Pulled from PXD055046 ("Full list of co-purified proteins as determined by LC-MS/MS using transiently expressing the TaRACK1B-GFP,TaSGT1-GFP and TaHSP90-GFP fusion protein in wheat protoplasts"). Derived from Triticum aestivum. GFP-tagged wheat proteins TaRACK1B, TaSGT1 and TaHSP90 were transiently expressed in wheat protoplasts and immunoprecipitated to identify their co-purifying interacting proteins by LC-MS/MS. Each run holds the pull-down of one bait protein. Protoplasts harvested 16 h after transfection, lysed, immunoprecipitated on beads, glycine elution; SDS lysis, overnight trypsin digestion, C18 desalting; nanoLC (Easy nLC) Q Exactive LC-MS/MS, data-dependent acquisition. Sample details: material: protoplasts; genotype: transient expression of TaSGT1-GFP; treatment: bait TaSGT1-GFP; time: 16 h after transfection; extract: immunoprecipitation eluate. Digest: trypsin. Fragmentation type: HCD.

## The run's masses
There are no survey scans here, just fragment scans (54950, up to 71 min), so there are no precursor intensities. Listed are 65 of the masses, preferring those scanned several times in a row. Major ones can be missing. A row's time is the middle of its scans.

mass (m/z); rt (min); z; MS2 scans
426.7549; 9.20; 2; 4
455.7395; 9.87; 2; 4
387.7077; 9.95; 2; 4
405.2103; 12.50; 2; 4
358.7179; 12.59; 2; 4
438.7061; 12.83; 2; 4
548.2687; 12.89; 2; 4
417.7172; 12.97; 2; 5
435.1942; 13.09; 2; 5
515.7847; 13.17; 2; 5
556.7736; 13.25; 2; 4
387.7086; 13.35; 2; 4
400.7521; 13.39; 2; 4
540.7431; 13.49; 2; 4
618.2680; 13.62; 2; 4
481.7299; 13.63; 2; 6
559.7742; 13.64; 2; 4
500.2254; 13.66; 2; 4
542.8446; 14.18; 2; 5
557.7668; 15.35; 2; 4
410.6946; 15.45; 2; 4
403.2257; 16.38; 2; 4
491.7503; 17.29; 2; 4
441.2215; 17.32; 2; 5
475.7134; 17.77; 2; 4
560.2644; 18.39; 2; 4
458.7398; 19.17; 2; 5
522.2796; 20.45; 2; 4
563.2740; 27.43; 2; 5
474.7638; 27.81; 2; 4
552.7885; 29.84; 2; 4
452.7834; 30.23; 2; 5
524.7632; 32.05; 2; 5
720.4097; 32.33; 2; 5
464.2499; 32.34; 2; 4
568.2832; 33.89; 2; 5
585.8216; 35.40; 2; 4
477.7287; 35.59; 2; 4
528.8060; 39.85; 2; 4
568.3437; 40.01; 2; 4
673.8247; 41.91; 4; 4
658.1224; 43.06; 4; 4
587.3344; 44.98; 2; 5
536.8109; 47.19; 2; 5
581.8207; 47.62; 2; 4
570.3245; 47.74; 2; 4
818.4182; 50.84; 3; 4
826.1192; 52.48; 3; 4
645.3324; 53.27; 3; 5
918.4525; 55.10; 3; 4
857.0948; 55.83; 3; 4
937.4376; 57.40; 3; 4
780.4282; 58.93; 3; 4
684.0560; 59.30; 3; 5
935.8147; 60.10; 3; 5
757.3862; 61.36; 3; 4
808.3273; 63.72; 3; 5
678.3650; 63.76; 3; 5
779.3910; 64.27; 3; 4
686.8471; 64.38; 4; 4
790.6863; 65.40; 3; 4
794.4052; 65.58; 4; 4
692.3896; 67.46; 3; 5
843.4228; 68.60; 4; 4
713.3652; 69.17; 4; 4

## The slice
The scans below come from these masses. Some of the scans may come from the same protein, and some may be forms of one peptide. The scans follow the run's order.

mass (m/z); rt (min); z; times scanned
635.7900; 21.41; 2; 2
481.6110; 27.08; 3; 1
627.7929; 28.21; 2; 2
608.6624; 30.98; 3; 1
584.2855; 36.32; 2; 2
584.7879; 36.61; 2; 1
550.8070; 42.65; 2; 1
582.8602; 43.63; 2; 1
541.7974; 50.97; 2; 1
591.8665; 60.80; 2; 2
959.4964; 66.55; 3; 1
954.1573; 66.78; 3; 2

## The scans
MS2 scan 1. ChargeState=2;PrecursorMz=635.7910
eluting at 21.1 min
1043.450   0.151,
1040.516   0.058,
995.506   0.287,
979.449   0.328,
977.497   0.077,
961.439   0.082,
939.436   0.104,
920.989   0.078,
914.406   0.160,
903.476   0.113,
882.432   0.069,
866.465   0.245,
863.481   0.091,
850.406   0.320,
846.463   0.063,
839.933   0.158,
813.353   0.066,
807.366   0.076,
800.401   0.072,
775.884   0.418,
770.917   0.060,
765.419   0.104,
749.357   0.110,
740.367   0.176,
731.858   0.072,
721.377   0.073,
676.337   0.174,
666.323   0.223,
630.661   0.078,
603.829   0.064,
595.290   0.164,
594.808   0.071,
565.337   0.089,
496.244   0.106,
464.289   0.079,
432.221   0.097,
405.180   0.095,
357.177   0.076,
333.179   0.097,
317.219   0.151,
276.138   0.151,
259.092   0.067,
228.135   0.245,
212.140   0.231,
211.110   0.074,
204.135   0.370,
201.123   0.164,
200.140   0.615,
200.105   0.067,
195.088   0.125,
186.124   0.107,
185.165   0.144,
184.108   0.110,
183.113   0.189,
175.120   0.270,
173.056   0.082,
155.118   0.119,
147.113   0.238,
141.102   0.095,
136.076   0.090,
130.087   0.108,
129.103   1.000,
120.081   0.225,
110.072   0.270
Labelled peaks:
- Y immonium, 136.076
- y1+, 175.120
- a2+, 200.140
- b2-NH3+, 211.110
- b2+, 228.135
- b3+, 357.177
- y3+, 432.221
- y4+, 595.290
- y5+, 666.323
- y6-CH4SO+, 749.357
- y6+, 813.353
- y7-CH4SO+, 850.406
- y7+, 914.406
- y8-CH4SO+, 979.449
- y8+, 1043.450
Best match: NLETM[+15.9949]AYQER
Estimated confidence: very strong, 99%

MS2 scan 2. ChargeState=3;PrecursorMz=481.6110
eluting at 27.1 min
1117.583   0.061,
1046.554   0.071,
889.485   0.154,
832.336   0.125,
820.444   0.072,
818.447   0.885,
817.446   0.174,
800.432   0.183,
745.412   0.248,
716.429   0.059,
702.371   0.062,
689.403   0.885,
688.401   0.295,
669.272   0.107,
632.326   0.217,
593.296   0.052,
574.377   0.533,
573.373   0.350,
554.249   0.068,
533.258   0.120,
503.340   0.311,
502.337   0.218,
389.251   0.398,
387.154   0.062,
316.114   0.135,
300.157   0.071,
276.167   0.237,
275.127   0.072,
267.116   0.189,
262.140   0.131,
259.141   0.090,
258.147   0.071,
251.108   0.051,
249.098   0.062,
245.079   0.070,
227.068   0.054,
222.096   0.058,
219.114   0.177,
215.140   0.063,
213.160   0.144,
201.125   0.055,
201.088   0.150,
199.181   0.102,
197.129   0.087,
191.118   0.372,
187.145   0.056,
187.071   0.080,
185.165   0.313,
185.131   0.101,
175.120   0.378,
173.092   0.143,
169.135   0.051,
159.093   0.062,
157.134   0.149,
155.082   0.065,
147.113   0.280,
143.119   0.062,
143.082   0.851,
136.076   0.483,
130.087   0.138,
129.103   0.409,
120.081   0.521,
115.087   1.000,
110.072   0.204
Labelled peaks: no assignments
Best match: not identified

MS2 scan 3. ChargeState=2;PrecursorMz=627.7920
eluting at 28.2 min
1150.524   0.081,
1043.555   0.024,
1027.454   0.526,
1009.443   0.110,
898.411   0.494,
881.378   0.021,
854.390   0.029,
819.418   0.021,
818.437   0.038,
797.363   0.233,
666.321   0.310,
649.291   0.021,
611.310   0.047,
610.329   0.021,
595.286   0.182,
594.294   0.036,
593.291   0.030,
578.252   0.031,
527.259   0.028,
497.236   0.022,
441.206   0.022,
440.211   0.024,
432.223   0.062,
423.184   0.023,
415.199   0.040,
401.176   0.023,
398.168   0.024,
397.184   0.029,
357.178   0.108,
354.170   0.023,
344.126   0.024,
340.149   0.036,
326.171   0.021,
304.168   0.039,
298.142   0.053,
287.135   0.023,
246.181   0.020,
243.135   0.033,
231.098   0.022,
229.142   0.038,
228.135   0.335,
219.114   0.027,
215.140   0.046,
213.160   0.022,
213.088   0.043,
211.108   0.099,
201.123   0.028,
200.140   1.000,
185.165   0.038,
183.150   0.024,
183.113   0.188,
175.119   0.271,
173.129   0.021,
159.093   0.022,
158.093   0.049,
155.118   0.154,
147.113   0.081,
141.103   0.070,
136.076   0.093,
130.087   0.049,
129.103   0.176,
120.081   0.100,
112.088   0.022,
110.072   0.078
Against scan 1, this peptide measures about 16.00 Da lighter. Recurring here: scan 1's b2+, b3+, y1+, y3+, y4+ and y5+. Shifted by that mass: scan 1's y6+ to 797.363, y7+ to 898.411, y8+ to 1027.454.
Labelled peaks:
- R-NH3 immonium, 112.088
- Y immonium, 136.076
- y1-NH3+, 158.093
- y1+, 175.119
- a2+, 200.140
- b2-NH3+, 211.108
- ET-H2O internal, 213.088
- LE-CO internal, 215.140
- b2+, 228.135
- ET internal, 231.098
- LE internal, 243.135
- y2-NH3+, 287.135
- b3-NH3+, 340.149
- b3+, 357.178
- y3-NH3+, 415.199
- y3+, 432.223
- b4-H2O+, 440.211
- y4+, 595.286
- y5-NH3+, 649.291
- y5+, 666.321
- y6+, 797.363
- y7-NH3+, 881.378
- y7+, 898.411
- y8-H2O+, 1009.443
- y8+, 1027.454
Best match: NLETMAYQER
Estimated confidence: very strong, 99%

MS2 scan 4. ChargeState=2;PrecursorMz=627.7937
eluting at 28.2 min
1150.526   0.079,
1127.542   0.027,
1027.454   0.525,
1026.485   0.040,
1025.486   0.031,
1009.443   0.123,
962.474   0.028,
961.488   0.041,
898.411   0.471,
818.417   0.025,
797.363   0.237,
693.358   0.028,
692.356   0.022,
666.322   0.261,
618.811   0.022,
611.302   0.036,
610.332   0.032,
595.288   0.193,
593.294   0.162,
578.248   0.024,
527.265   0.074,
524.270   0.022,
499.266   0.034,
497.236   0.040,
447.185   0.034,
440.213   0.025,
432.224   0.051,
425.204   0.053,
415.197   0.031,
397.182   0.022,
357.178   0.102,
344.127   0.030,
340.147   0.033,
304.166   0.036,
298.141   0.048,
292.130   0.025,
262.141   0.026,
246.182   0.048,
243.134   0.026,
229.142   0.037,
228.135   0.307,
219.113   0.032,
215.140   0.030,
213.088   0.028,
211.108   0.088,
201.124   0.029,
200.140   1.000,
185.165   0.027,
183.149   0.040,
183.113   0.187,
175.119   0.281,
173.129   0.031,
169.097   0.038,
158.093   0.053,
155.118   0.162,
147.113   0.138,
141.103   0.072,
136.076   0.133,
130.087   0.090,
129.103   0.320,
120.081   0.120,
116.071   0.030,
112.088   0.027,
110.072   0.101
Same precursor as scan 3 and at about the same time. The peaks in common include that scan's b3+, y1+, y3+, y4+, y5+, y6+, y7+ and y8+.
Labelled peaks:
- R-NH3 immonium, 112.088
- Y immonium, 136.076
- y1-NH3+, 158.093
- y1+, 175.119
- a2+, 200.140
- b2-NH3+, 211.108
- LE-CO internal, 215.140
- b2+, 228.135
- LE internal, 243.134
- YQ internal, 292.130
- b3-NH3+, 340.147
- b3+, 357.178
- y3-NH3+, 415.197
- y3+, 432.224
- b4-H2O+, 440.213
- y4+, 595.288
- y5+, 666.322
- y6+, 797.363
- y7+, 898.411
- y8-H2O+, 1009.443
- y8+, 1027.454
Best match: NLETMAYQER
Estimated confidence: very strong, 99%

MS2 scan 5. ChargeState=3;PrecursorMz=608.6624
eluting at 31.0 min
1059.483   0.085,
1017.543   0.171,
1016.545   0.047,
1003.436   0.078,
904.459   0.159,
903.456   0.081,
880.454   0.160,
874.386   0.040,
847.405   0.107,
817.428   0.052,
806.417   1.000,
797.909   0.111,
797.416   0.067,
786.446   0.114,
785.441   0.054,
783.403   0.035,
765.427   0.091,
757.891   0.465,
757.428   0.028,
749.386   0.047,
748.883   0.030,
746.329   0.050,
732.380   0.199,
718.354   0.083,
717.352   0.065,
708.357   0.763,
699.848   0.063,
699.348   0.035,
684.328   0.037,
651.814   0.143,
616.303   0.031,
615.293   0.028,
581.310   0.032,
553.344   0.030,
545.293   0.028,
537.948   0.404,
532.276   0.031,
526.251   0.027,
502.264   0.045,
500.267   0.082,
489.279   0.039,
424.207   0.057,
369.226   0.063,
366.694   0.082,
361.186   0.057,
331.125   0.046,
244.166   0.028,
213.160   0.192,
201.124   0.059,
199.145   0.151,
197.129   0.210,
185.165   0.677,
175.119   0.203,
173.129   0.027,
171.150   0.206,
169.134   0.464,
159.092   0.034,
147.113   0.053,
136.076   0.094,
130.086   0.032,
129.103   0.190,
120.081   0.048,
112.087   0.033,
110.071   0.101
Labelled peaks:
- R-NH3 immonium, 112.087
- W immonium, 159.092
- VP-CO internal, 169.134
- LS-CO internal, 173.129
- y1+, 175.119
- a2+, 185.165
- VP internal, 197.129
- LS internal, 201.124
- b2+, 213.160
- y3+, 361.186
- y6++, 366.694
- y7++, 424.207
- y4+, 489.279
- y14+++, 537.948
- PVLSR internal, 553.344
- y11++, 651.814
- y12-H2O++, 699.348
- y12-NH3++, 699.848
- y12++, 708.357
- y6+, 732.380
- y13-H2O++, 748.883
- y13-H2O++ 13C, 749.386
- y13++, 757.891
- y14-H2O++, 797.416
- y14-NH3++, 797.909
- y14++, 806.417
- y7+, 847.405
- y9+, 1059.483
Best match: IVPVLSRPDDGWKGER
Estimated confidence: very strong, 99%

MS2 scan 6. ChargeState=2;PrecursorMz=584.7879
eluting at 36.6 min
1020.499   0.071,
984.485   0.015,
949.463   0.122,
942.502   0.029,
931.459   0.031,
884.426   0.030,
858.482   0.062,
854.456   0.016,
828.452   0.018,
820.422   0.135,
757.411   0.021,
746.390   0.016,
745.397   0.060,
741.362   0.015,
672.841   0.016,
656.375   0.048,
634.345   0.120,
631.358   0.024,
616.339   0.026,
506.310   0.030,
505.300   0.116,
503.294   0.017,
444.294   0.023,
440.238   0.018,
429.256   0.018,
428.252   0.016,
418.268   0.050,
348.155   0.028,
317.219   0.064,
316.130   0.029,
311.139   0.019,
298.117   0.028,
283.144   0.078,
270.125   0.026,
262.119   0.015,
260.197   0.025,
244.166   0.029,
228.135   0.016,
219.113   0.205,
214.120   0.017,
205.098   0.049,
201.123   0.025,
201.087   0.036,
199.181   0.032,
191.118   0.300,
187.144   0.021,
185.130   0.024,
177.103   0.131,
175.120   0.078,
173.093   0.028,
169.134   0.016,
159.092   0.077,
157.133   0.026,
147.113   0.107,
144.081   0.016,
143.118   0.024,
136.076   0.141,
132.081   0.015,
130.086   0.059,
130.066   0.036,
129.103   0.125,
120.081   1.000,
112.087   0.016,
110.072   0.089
Labelled peaks:
- F immonium, 120.081
- y1-H2O+, 129.103
- y1-NH3+, 130.086
- y1+, 147.113
- W immonium, 159.092
- AE-CO internal, 173.093
- a2+, 191.118
- AE internal, 201.087
- b2+, 219.113
- y2+, 260.197
- EW-H2O internal, 298.117
- EW internal, 316.130
- y3+, 317.219
- b3+, 348.155
- y4+, 418.268
- y5+, 505.300
- y6-H2O+, 616.339
- y6+, 634.345
- y7+, 820.422
- y8-H2O+, 931.459
- y8+, 949.463
- y9+, 1020.499
Best match: FAEWESTGLK picked at isotope +1
Estimated confidence: very strong, 99%

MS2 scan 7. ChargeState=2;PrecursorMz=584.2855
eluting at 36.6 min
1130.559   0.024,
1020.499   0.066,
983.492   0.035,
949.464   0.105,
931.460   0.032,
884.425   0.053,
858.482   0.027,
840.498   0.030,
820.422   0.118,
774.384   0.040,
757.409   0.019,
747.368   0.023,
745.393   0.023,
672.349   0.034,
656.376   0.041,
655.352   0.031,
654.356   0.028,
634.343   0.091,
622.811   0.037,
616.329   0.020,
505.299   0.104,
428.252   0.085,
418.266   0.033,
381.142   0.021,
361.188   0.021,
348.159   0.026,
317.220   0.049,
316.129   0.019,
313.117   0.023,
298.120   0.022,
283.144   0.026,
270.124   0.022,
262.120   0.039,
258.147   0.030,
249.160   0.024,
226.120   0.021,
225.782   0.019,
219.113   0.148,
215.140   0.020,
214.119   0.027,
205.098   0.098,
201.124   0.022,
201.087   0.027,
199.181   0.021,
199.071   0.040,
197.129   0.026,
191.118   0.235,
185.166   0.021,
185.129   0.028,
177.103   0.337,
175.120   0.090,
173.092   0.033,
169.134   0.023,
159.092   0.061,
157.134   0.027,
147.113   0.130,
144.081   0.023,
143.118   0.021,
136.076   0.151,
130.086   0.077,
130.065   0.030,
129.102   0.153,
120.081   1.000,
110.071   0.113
Labelled peaks:
- F immonium, 120.081
- y1-H2O+, 129.102
- y1-NH3+, 130.086
- y1+, 147.113
- W immonium, 159.092
- AE-CO internal, 173.092
- a2+, 191.118
- AE internal, 201.087
- b2+, 219.113
- EW-H2O internal, 298.120
- EW internal, 316.129
- y3+, 317.220
- b3+, 348.159
- y4+, 418.266
- y5+, 505.299
- y6-H2O+, 616.329
- y6+, 634.343
- y7+, 820.422
- y8-H2O+, 931.460
- y8+, 949.464
- y9+, 1020.499
Best match: FAEWESTGLK
Estimated confidence: very strong, 99%
Apparently also in the isolation window: GFGFVNFVHREDAEK, charge 3, m/z 584.62; its peaks: b2+ 205.098, b3+ 262.120, y6+ 747.368, y7+ 884.425, y8+ 983.492, y9+ 1130.559

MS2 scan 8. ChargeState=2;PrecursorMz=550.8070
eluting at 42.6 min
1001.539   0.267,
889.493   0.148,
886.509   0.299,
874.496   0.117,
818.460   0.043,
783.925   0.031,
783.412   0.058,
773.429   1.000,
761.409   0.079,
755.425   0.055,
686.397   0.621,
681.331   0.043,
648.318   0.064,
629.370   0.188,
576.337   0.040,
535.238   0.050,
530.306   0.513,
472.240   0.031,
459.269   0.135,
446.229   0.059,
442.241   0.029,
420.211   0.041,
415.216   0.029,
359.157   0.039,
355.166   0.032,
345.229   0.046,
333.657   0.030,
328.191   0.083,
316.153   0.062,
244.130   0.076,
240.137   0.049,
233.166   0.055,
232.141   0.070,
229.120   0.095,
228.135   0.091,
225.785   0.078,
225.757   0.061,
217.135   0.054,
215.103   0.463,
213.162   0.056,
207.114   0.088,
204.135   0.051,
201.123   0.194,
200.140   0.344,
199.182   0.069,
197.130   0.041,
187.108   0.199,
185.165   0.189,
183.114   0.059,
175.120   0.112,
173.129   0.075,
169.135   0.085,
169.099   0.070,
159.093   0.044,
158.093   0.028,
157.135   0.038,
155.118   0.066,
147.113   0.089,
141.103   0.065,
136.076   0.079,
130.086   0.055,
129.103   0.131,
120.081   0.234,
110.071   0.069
Labelled peaks: no assignments
Best match: not identified

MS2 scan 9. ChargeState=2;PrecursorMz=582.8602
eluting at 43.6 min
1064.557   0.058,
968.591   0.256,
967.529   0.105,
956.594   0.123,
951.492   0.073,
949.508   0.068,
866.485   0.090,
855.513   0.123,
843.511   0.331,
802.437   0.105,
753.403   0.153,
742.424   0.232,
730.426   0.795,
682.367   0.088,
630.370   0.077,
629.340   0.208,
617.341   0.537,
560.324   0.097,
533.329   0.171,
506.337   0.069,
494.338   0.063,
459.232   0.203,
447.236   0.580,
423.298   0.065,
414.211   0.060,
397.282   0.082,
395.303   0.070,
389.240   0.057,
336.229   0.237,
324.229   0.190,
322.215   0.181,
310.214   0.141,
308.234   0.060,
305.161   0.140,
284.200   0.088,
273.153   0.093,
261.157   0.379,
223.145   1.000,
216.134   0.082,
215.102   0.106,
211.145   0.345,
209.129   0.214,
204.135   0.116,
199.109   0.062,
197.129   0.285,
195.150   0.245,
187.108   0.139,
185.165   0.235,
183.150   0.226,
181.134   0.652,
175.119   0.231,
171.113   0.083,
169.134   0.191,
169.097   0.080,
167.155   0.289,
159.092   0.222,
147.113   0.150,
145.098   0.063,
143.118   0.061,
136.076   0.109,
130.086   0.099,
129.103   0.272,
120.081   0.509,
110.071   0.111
Labelled peaks:
- y1-H2O+, 129.103
- y1-NH3+, 130.086
- y1+, 147.113
- W immonium, 159.092
- a2+, 169.134
- y2-NH3+, 187.108
- b2+, 197.129
- y2+, 204.135
- y3+, 261.157
- b3+, 310.214
- PLI internal, 324.229
- a4+, 395.303
- b4+, 423.298
- y4+, 447.236
- PLILS[-18.0106] internal, 506.337
- y10++, 533.329
- y5+, 560.324
- y6+, 629.340
- y7+, 742.424
- y8+, 855.513
- y9+, 968.591
Best match: VPLILS[-18.0106]IWGGK
Estimated confidence: strong, 90%

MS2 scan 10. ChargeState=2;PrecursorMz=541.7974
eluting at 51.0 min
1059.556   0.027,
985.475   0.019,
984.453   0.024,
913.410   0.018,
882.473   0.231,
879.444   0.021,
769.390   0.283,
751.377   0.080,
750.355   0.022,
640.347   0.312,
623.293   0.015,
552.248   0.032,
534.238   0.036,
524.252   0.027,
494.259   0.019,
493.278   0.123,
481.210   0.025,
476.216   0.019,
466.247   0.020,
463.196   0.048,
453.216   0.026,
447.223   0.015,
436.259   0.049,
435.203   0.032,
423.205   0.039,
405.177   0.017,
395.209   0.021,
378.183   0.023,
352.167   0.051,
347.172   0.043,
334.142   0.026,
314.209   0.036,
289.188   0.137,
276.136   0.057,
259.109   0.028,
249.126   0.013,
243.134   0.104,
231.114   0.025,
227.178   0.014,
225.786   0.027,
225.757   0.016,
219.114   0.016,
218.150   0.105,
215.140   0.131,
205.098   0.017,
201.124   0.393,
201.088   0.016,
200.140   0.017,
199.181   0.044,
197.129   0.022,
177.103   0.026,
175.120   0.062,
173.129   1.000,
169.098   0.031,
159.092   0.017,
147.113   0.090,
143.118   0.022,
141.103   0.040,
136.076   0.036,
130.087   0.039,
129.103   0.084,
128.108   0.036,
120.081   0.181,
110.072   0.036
Labelled peaks:
- F immonium, 120.081
- y1-H2O+, 129.103
- y1-NH3+, 130.087
- y1+, 147.113
- a2+, 173.129
- FG-CO internal, 177.103
- LI-CO internal, 199.181
- y2-H2O+, 200.140
- b2+, 201.124
- FG internal, 205.098
- IE-CO internal, 215.140
- y2+, 218.150
- FA internal, 219.114
- LI internal, 227.178
- IE internal, 243.134
- GFA internal, 276.136
- y3+, 289.188
- b3+, 314.209
- EFG internal, 334.142
- GFAA internal, 347.172
- FGF internal, 352.167
- FGFA internal, 423.205
- y4+, 436.259
- IEFG internal, 447.223
- EFGF internal, 481.210
- y5+, 493.278
- y6+, 640.347
- y7-H2O+, 751.377
- y7+, 769.390
- y8+, 882.473
Best match: SLIEFGFAAK
Estimated confidence: very strong, 99%

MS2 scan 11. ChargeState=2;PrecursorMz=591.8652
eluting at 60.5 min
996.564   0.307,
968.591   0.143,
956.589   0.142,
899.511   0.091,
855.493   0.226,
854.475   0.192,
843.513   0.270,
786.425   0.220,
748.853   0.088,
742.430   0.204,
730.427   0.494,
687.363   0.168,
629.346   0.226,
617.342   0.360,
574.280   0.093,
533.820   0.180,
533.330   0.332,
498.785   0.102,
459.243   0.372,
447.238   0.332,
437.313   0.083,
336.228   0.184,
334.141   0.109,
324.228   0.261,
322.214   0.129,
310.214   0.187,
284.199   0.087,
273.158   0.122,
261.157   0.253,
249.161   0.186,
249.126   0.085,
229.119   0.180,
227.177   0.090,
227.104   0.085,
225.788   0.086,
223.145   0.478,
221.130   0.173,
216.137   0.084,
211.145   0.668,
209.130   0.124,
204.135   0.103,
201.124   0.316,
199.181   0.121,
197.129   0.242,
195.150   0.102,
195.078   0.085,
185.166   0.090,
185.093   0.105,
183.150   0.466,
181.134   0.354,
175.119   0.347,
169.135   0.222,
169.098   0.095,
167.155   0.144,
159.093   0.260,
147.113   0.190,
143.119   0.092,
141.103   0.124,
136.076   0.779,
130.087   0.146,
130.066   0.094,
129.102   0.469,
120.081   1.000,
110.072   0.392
Compared with scan 9, this peptide measures about 18.01 Da heavier. Shared peaks include that scan's b2+, b3+, y1+, y2+, y3+ and y4+.
Labelled peaks:
- y1-H2O+, 129.102
- y1-NH3+, 130.087
- y1+, 147.113
- W immonium, 159.093
- a2+, 169.135
- b2+, 197.129
- y2+, 204.135
- y3+, 261.157
- b3+, 310.214
- PLI internal, 324.228
- PLIL internal, 437.313
- y4+, 447.238
- y10-H2O++, 533.330
- y10-NH3++, 533.820
- y6-H2O+, 629.346
- y7-H2O+, 742.430
- y9-H2O+, 968.591
Best match: VPLILSIWGGK
Estimated confidence: very strong, 99%

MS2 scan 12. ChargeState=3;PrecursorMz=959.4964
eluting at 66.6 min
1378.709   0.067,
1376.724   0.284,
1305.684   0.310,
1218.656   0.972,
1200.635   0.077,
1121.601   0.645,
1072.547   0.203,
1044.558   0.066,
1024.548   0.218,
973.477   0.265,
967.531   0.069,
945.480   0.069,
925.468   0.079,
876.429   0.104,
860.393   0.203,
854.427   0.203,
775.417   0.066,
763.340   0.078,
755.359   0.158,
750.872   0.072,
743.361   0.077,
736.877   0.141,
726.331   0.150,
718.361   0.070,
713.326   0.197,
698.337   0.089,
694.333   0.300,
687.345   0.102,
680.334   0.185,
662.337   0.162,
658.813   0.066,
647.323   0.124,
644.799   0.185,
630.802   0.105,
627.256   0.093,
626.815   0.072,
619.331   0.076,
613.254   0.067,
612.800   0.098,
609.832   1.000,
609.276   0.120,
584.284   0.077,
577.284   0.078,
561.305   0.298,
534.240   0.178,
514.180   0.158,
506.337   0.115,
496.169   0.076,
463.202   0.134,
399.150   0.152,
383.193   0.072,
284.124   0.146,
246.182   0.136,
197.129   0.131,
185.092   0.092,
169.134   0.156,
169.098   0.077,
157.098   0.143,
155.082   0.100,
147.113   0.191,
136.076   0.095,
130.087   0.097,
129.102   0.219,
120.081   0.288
Labelled peaks:
- F immonium, 120.081
- y1-H2O+, 129.102
- y1-NH3+, 130.087
- y1+, 147.113
- PG internal, 155.082
- SP-CO internal, 157.098
- PA internal, 169.098
- a2+, 169.134
- SP internal, 185.092
- b2+, 197.129
- y2+, 246.182
- PGE internal, 284.124
- b4+, 383.193
- PGED internal, 399.150
- PAFM[+15.9949] internal, 463.202
- y4+, 506.337
- PGEDD internal, 514.180
- PAFM[+15.9949]A internal, 534.240
- y11++, 561.305
- y12++, 609.832
- b6+, 613.254
- PAFM[+15.9949]AI internal, 647.323
- b12++, 658.813
- b13++, 694.333
- a7+, 698.337
- b7+, 726.331
- b14++, 750.872
- b8+, 854.427
- y9+, 967.531
- y10+, 1024.548
- y11+, 1121.601
- y12-H2O+, 1200.635
- y12+, 1218.656
- y13+, 1305.684
- y14+, 1376.724
Best match: VPGEDDLKPAFM[+15.9949]AIASPPGGGAFEFLVK
Estimated confidence: strong, 90%

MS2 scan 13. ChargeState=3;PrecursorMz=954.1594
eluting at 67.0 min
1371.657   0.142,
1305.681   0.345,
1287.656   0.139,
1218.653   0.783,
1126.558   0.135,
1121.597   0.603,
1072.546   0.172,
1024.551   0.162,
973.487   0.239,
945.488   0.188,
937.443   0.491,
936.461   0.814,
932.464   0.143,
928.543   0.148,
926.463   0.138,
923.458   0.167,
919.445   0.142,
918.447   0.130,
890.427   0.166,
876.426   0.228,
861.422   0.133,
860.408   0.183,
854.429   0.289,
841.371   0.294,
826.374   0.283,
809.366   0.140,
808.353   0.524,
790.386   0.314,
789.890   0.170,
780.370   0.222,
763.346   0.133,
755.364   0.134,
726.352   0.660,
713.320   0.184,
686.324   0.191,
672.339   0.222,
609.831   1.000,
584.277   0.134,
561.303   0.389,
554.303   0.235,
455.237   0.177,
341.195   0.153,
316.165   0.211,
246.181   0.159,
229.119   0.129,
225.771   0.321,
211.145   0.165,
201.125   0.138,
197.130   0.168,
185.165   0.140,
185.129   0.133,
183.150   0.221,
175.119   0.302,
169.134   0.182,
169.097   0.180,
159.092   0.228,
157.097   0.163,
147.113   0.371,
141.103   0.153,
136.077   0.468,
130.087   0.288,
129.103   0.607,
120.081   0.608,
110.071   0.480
Against scan 12, this peptide measures about 16.01 Da lighter. The peaks in common include scan 12's y1+, y2+, y10+, y11+, y11++, y12+, y12++ and y13+. Shifted by that mass, divided by the ion's charge: that scan's b13++ to 686.324.
Labelled peaks:
- F immonium, 120.081
- y1-H2O+, 129.103
- y1-NH3+, 130.087
- y1+, 147.113
- a2+, 169.134
- b2+, 197.130
- y2+, 246.181
- PAF internal, 316.165
- y11++, 561.303
- y12++, 609.831
- b13++, 686.324
- b8+, 854.429
- b17-H2O++, 861.422
- y10+, 1024.551
- y11+, 1121.597
- y12+, 1218.653
- y13-H2O+, 1287.656
- y13+, 1305.681
- b13+, 1371.657
Best match: VPGEDDLKPAFMAIASPPGGGAFEFLVK
Estimated confidence: strong, 90%

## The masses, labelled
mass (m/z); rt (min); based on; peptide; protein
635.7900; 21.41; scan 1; NLETM[+15.9949]AYQER; FAD-binding FR-type domain-containing protein (A0A3B6ARN8)
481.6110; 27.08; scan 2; unassigned; -
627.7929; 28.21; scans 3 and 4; NLETMAYQER; FAD-binding FR-type domain-containing protein (A0A3B6ARN8)
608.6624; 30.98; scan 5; IVPVLSRPDDGWKGER; FAD-binding FR-type domain-containing protein (A0A3B6ARN8)
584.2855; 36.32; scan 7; FAEWESTGLK; a variant or close relative of FAD-binding FR-type domain-containing protein (A0A3B6ARN8)
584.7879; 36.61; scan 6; FAEWESTGLK picked at isotope +1; a variant or close relative of FAD-binding FR-type domain-containing protein (A0A3B6ARN8)
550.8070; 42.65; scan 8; unassigned; -
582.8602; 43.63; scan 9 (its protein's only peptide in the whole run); VPLILS[-18.0106]IWGGK; Ribulose bisphosphate carboxylase/oxygenase activase, chloroplastic (A0A144KR50) (rests on one peptide)
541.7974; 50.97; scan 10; SLIEFGFAAK; FAD-binding FR-type domain-containing protein (A0A3B6ARN8)
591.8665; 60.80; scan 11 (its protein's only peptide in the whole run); VPLILSIWGGK; Ribulose bisphosphate carboxylase/oxygenase activase, chloroplastic (A0A144KR50) (rests on one peptide)
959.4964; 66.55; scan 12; VPGEDDLKPAFM[+15.9949]AIASPPGGGAFEFLVK; FAD-binding FR-type domain-containing protein (A0A3B6ARN8)
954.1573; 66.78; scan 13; VPGEDDLKPAFMAIASPPGGGAFEFLVK; FAD-binding FR-type domain-containing protein (A0A3B6ARN8)

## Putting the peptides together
- Scans 1, 3, 4, 5, 6, 7, 10, 12 and 13: 5 peptides of FAD-binding FR-type domain-containing protein (A0A3B6ARN8) or of its close relatives.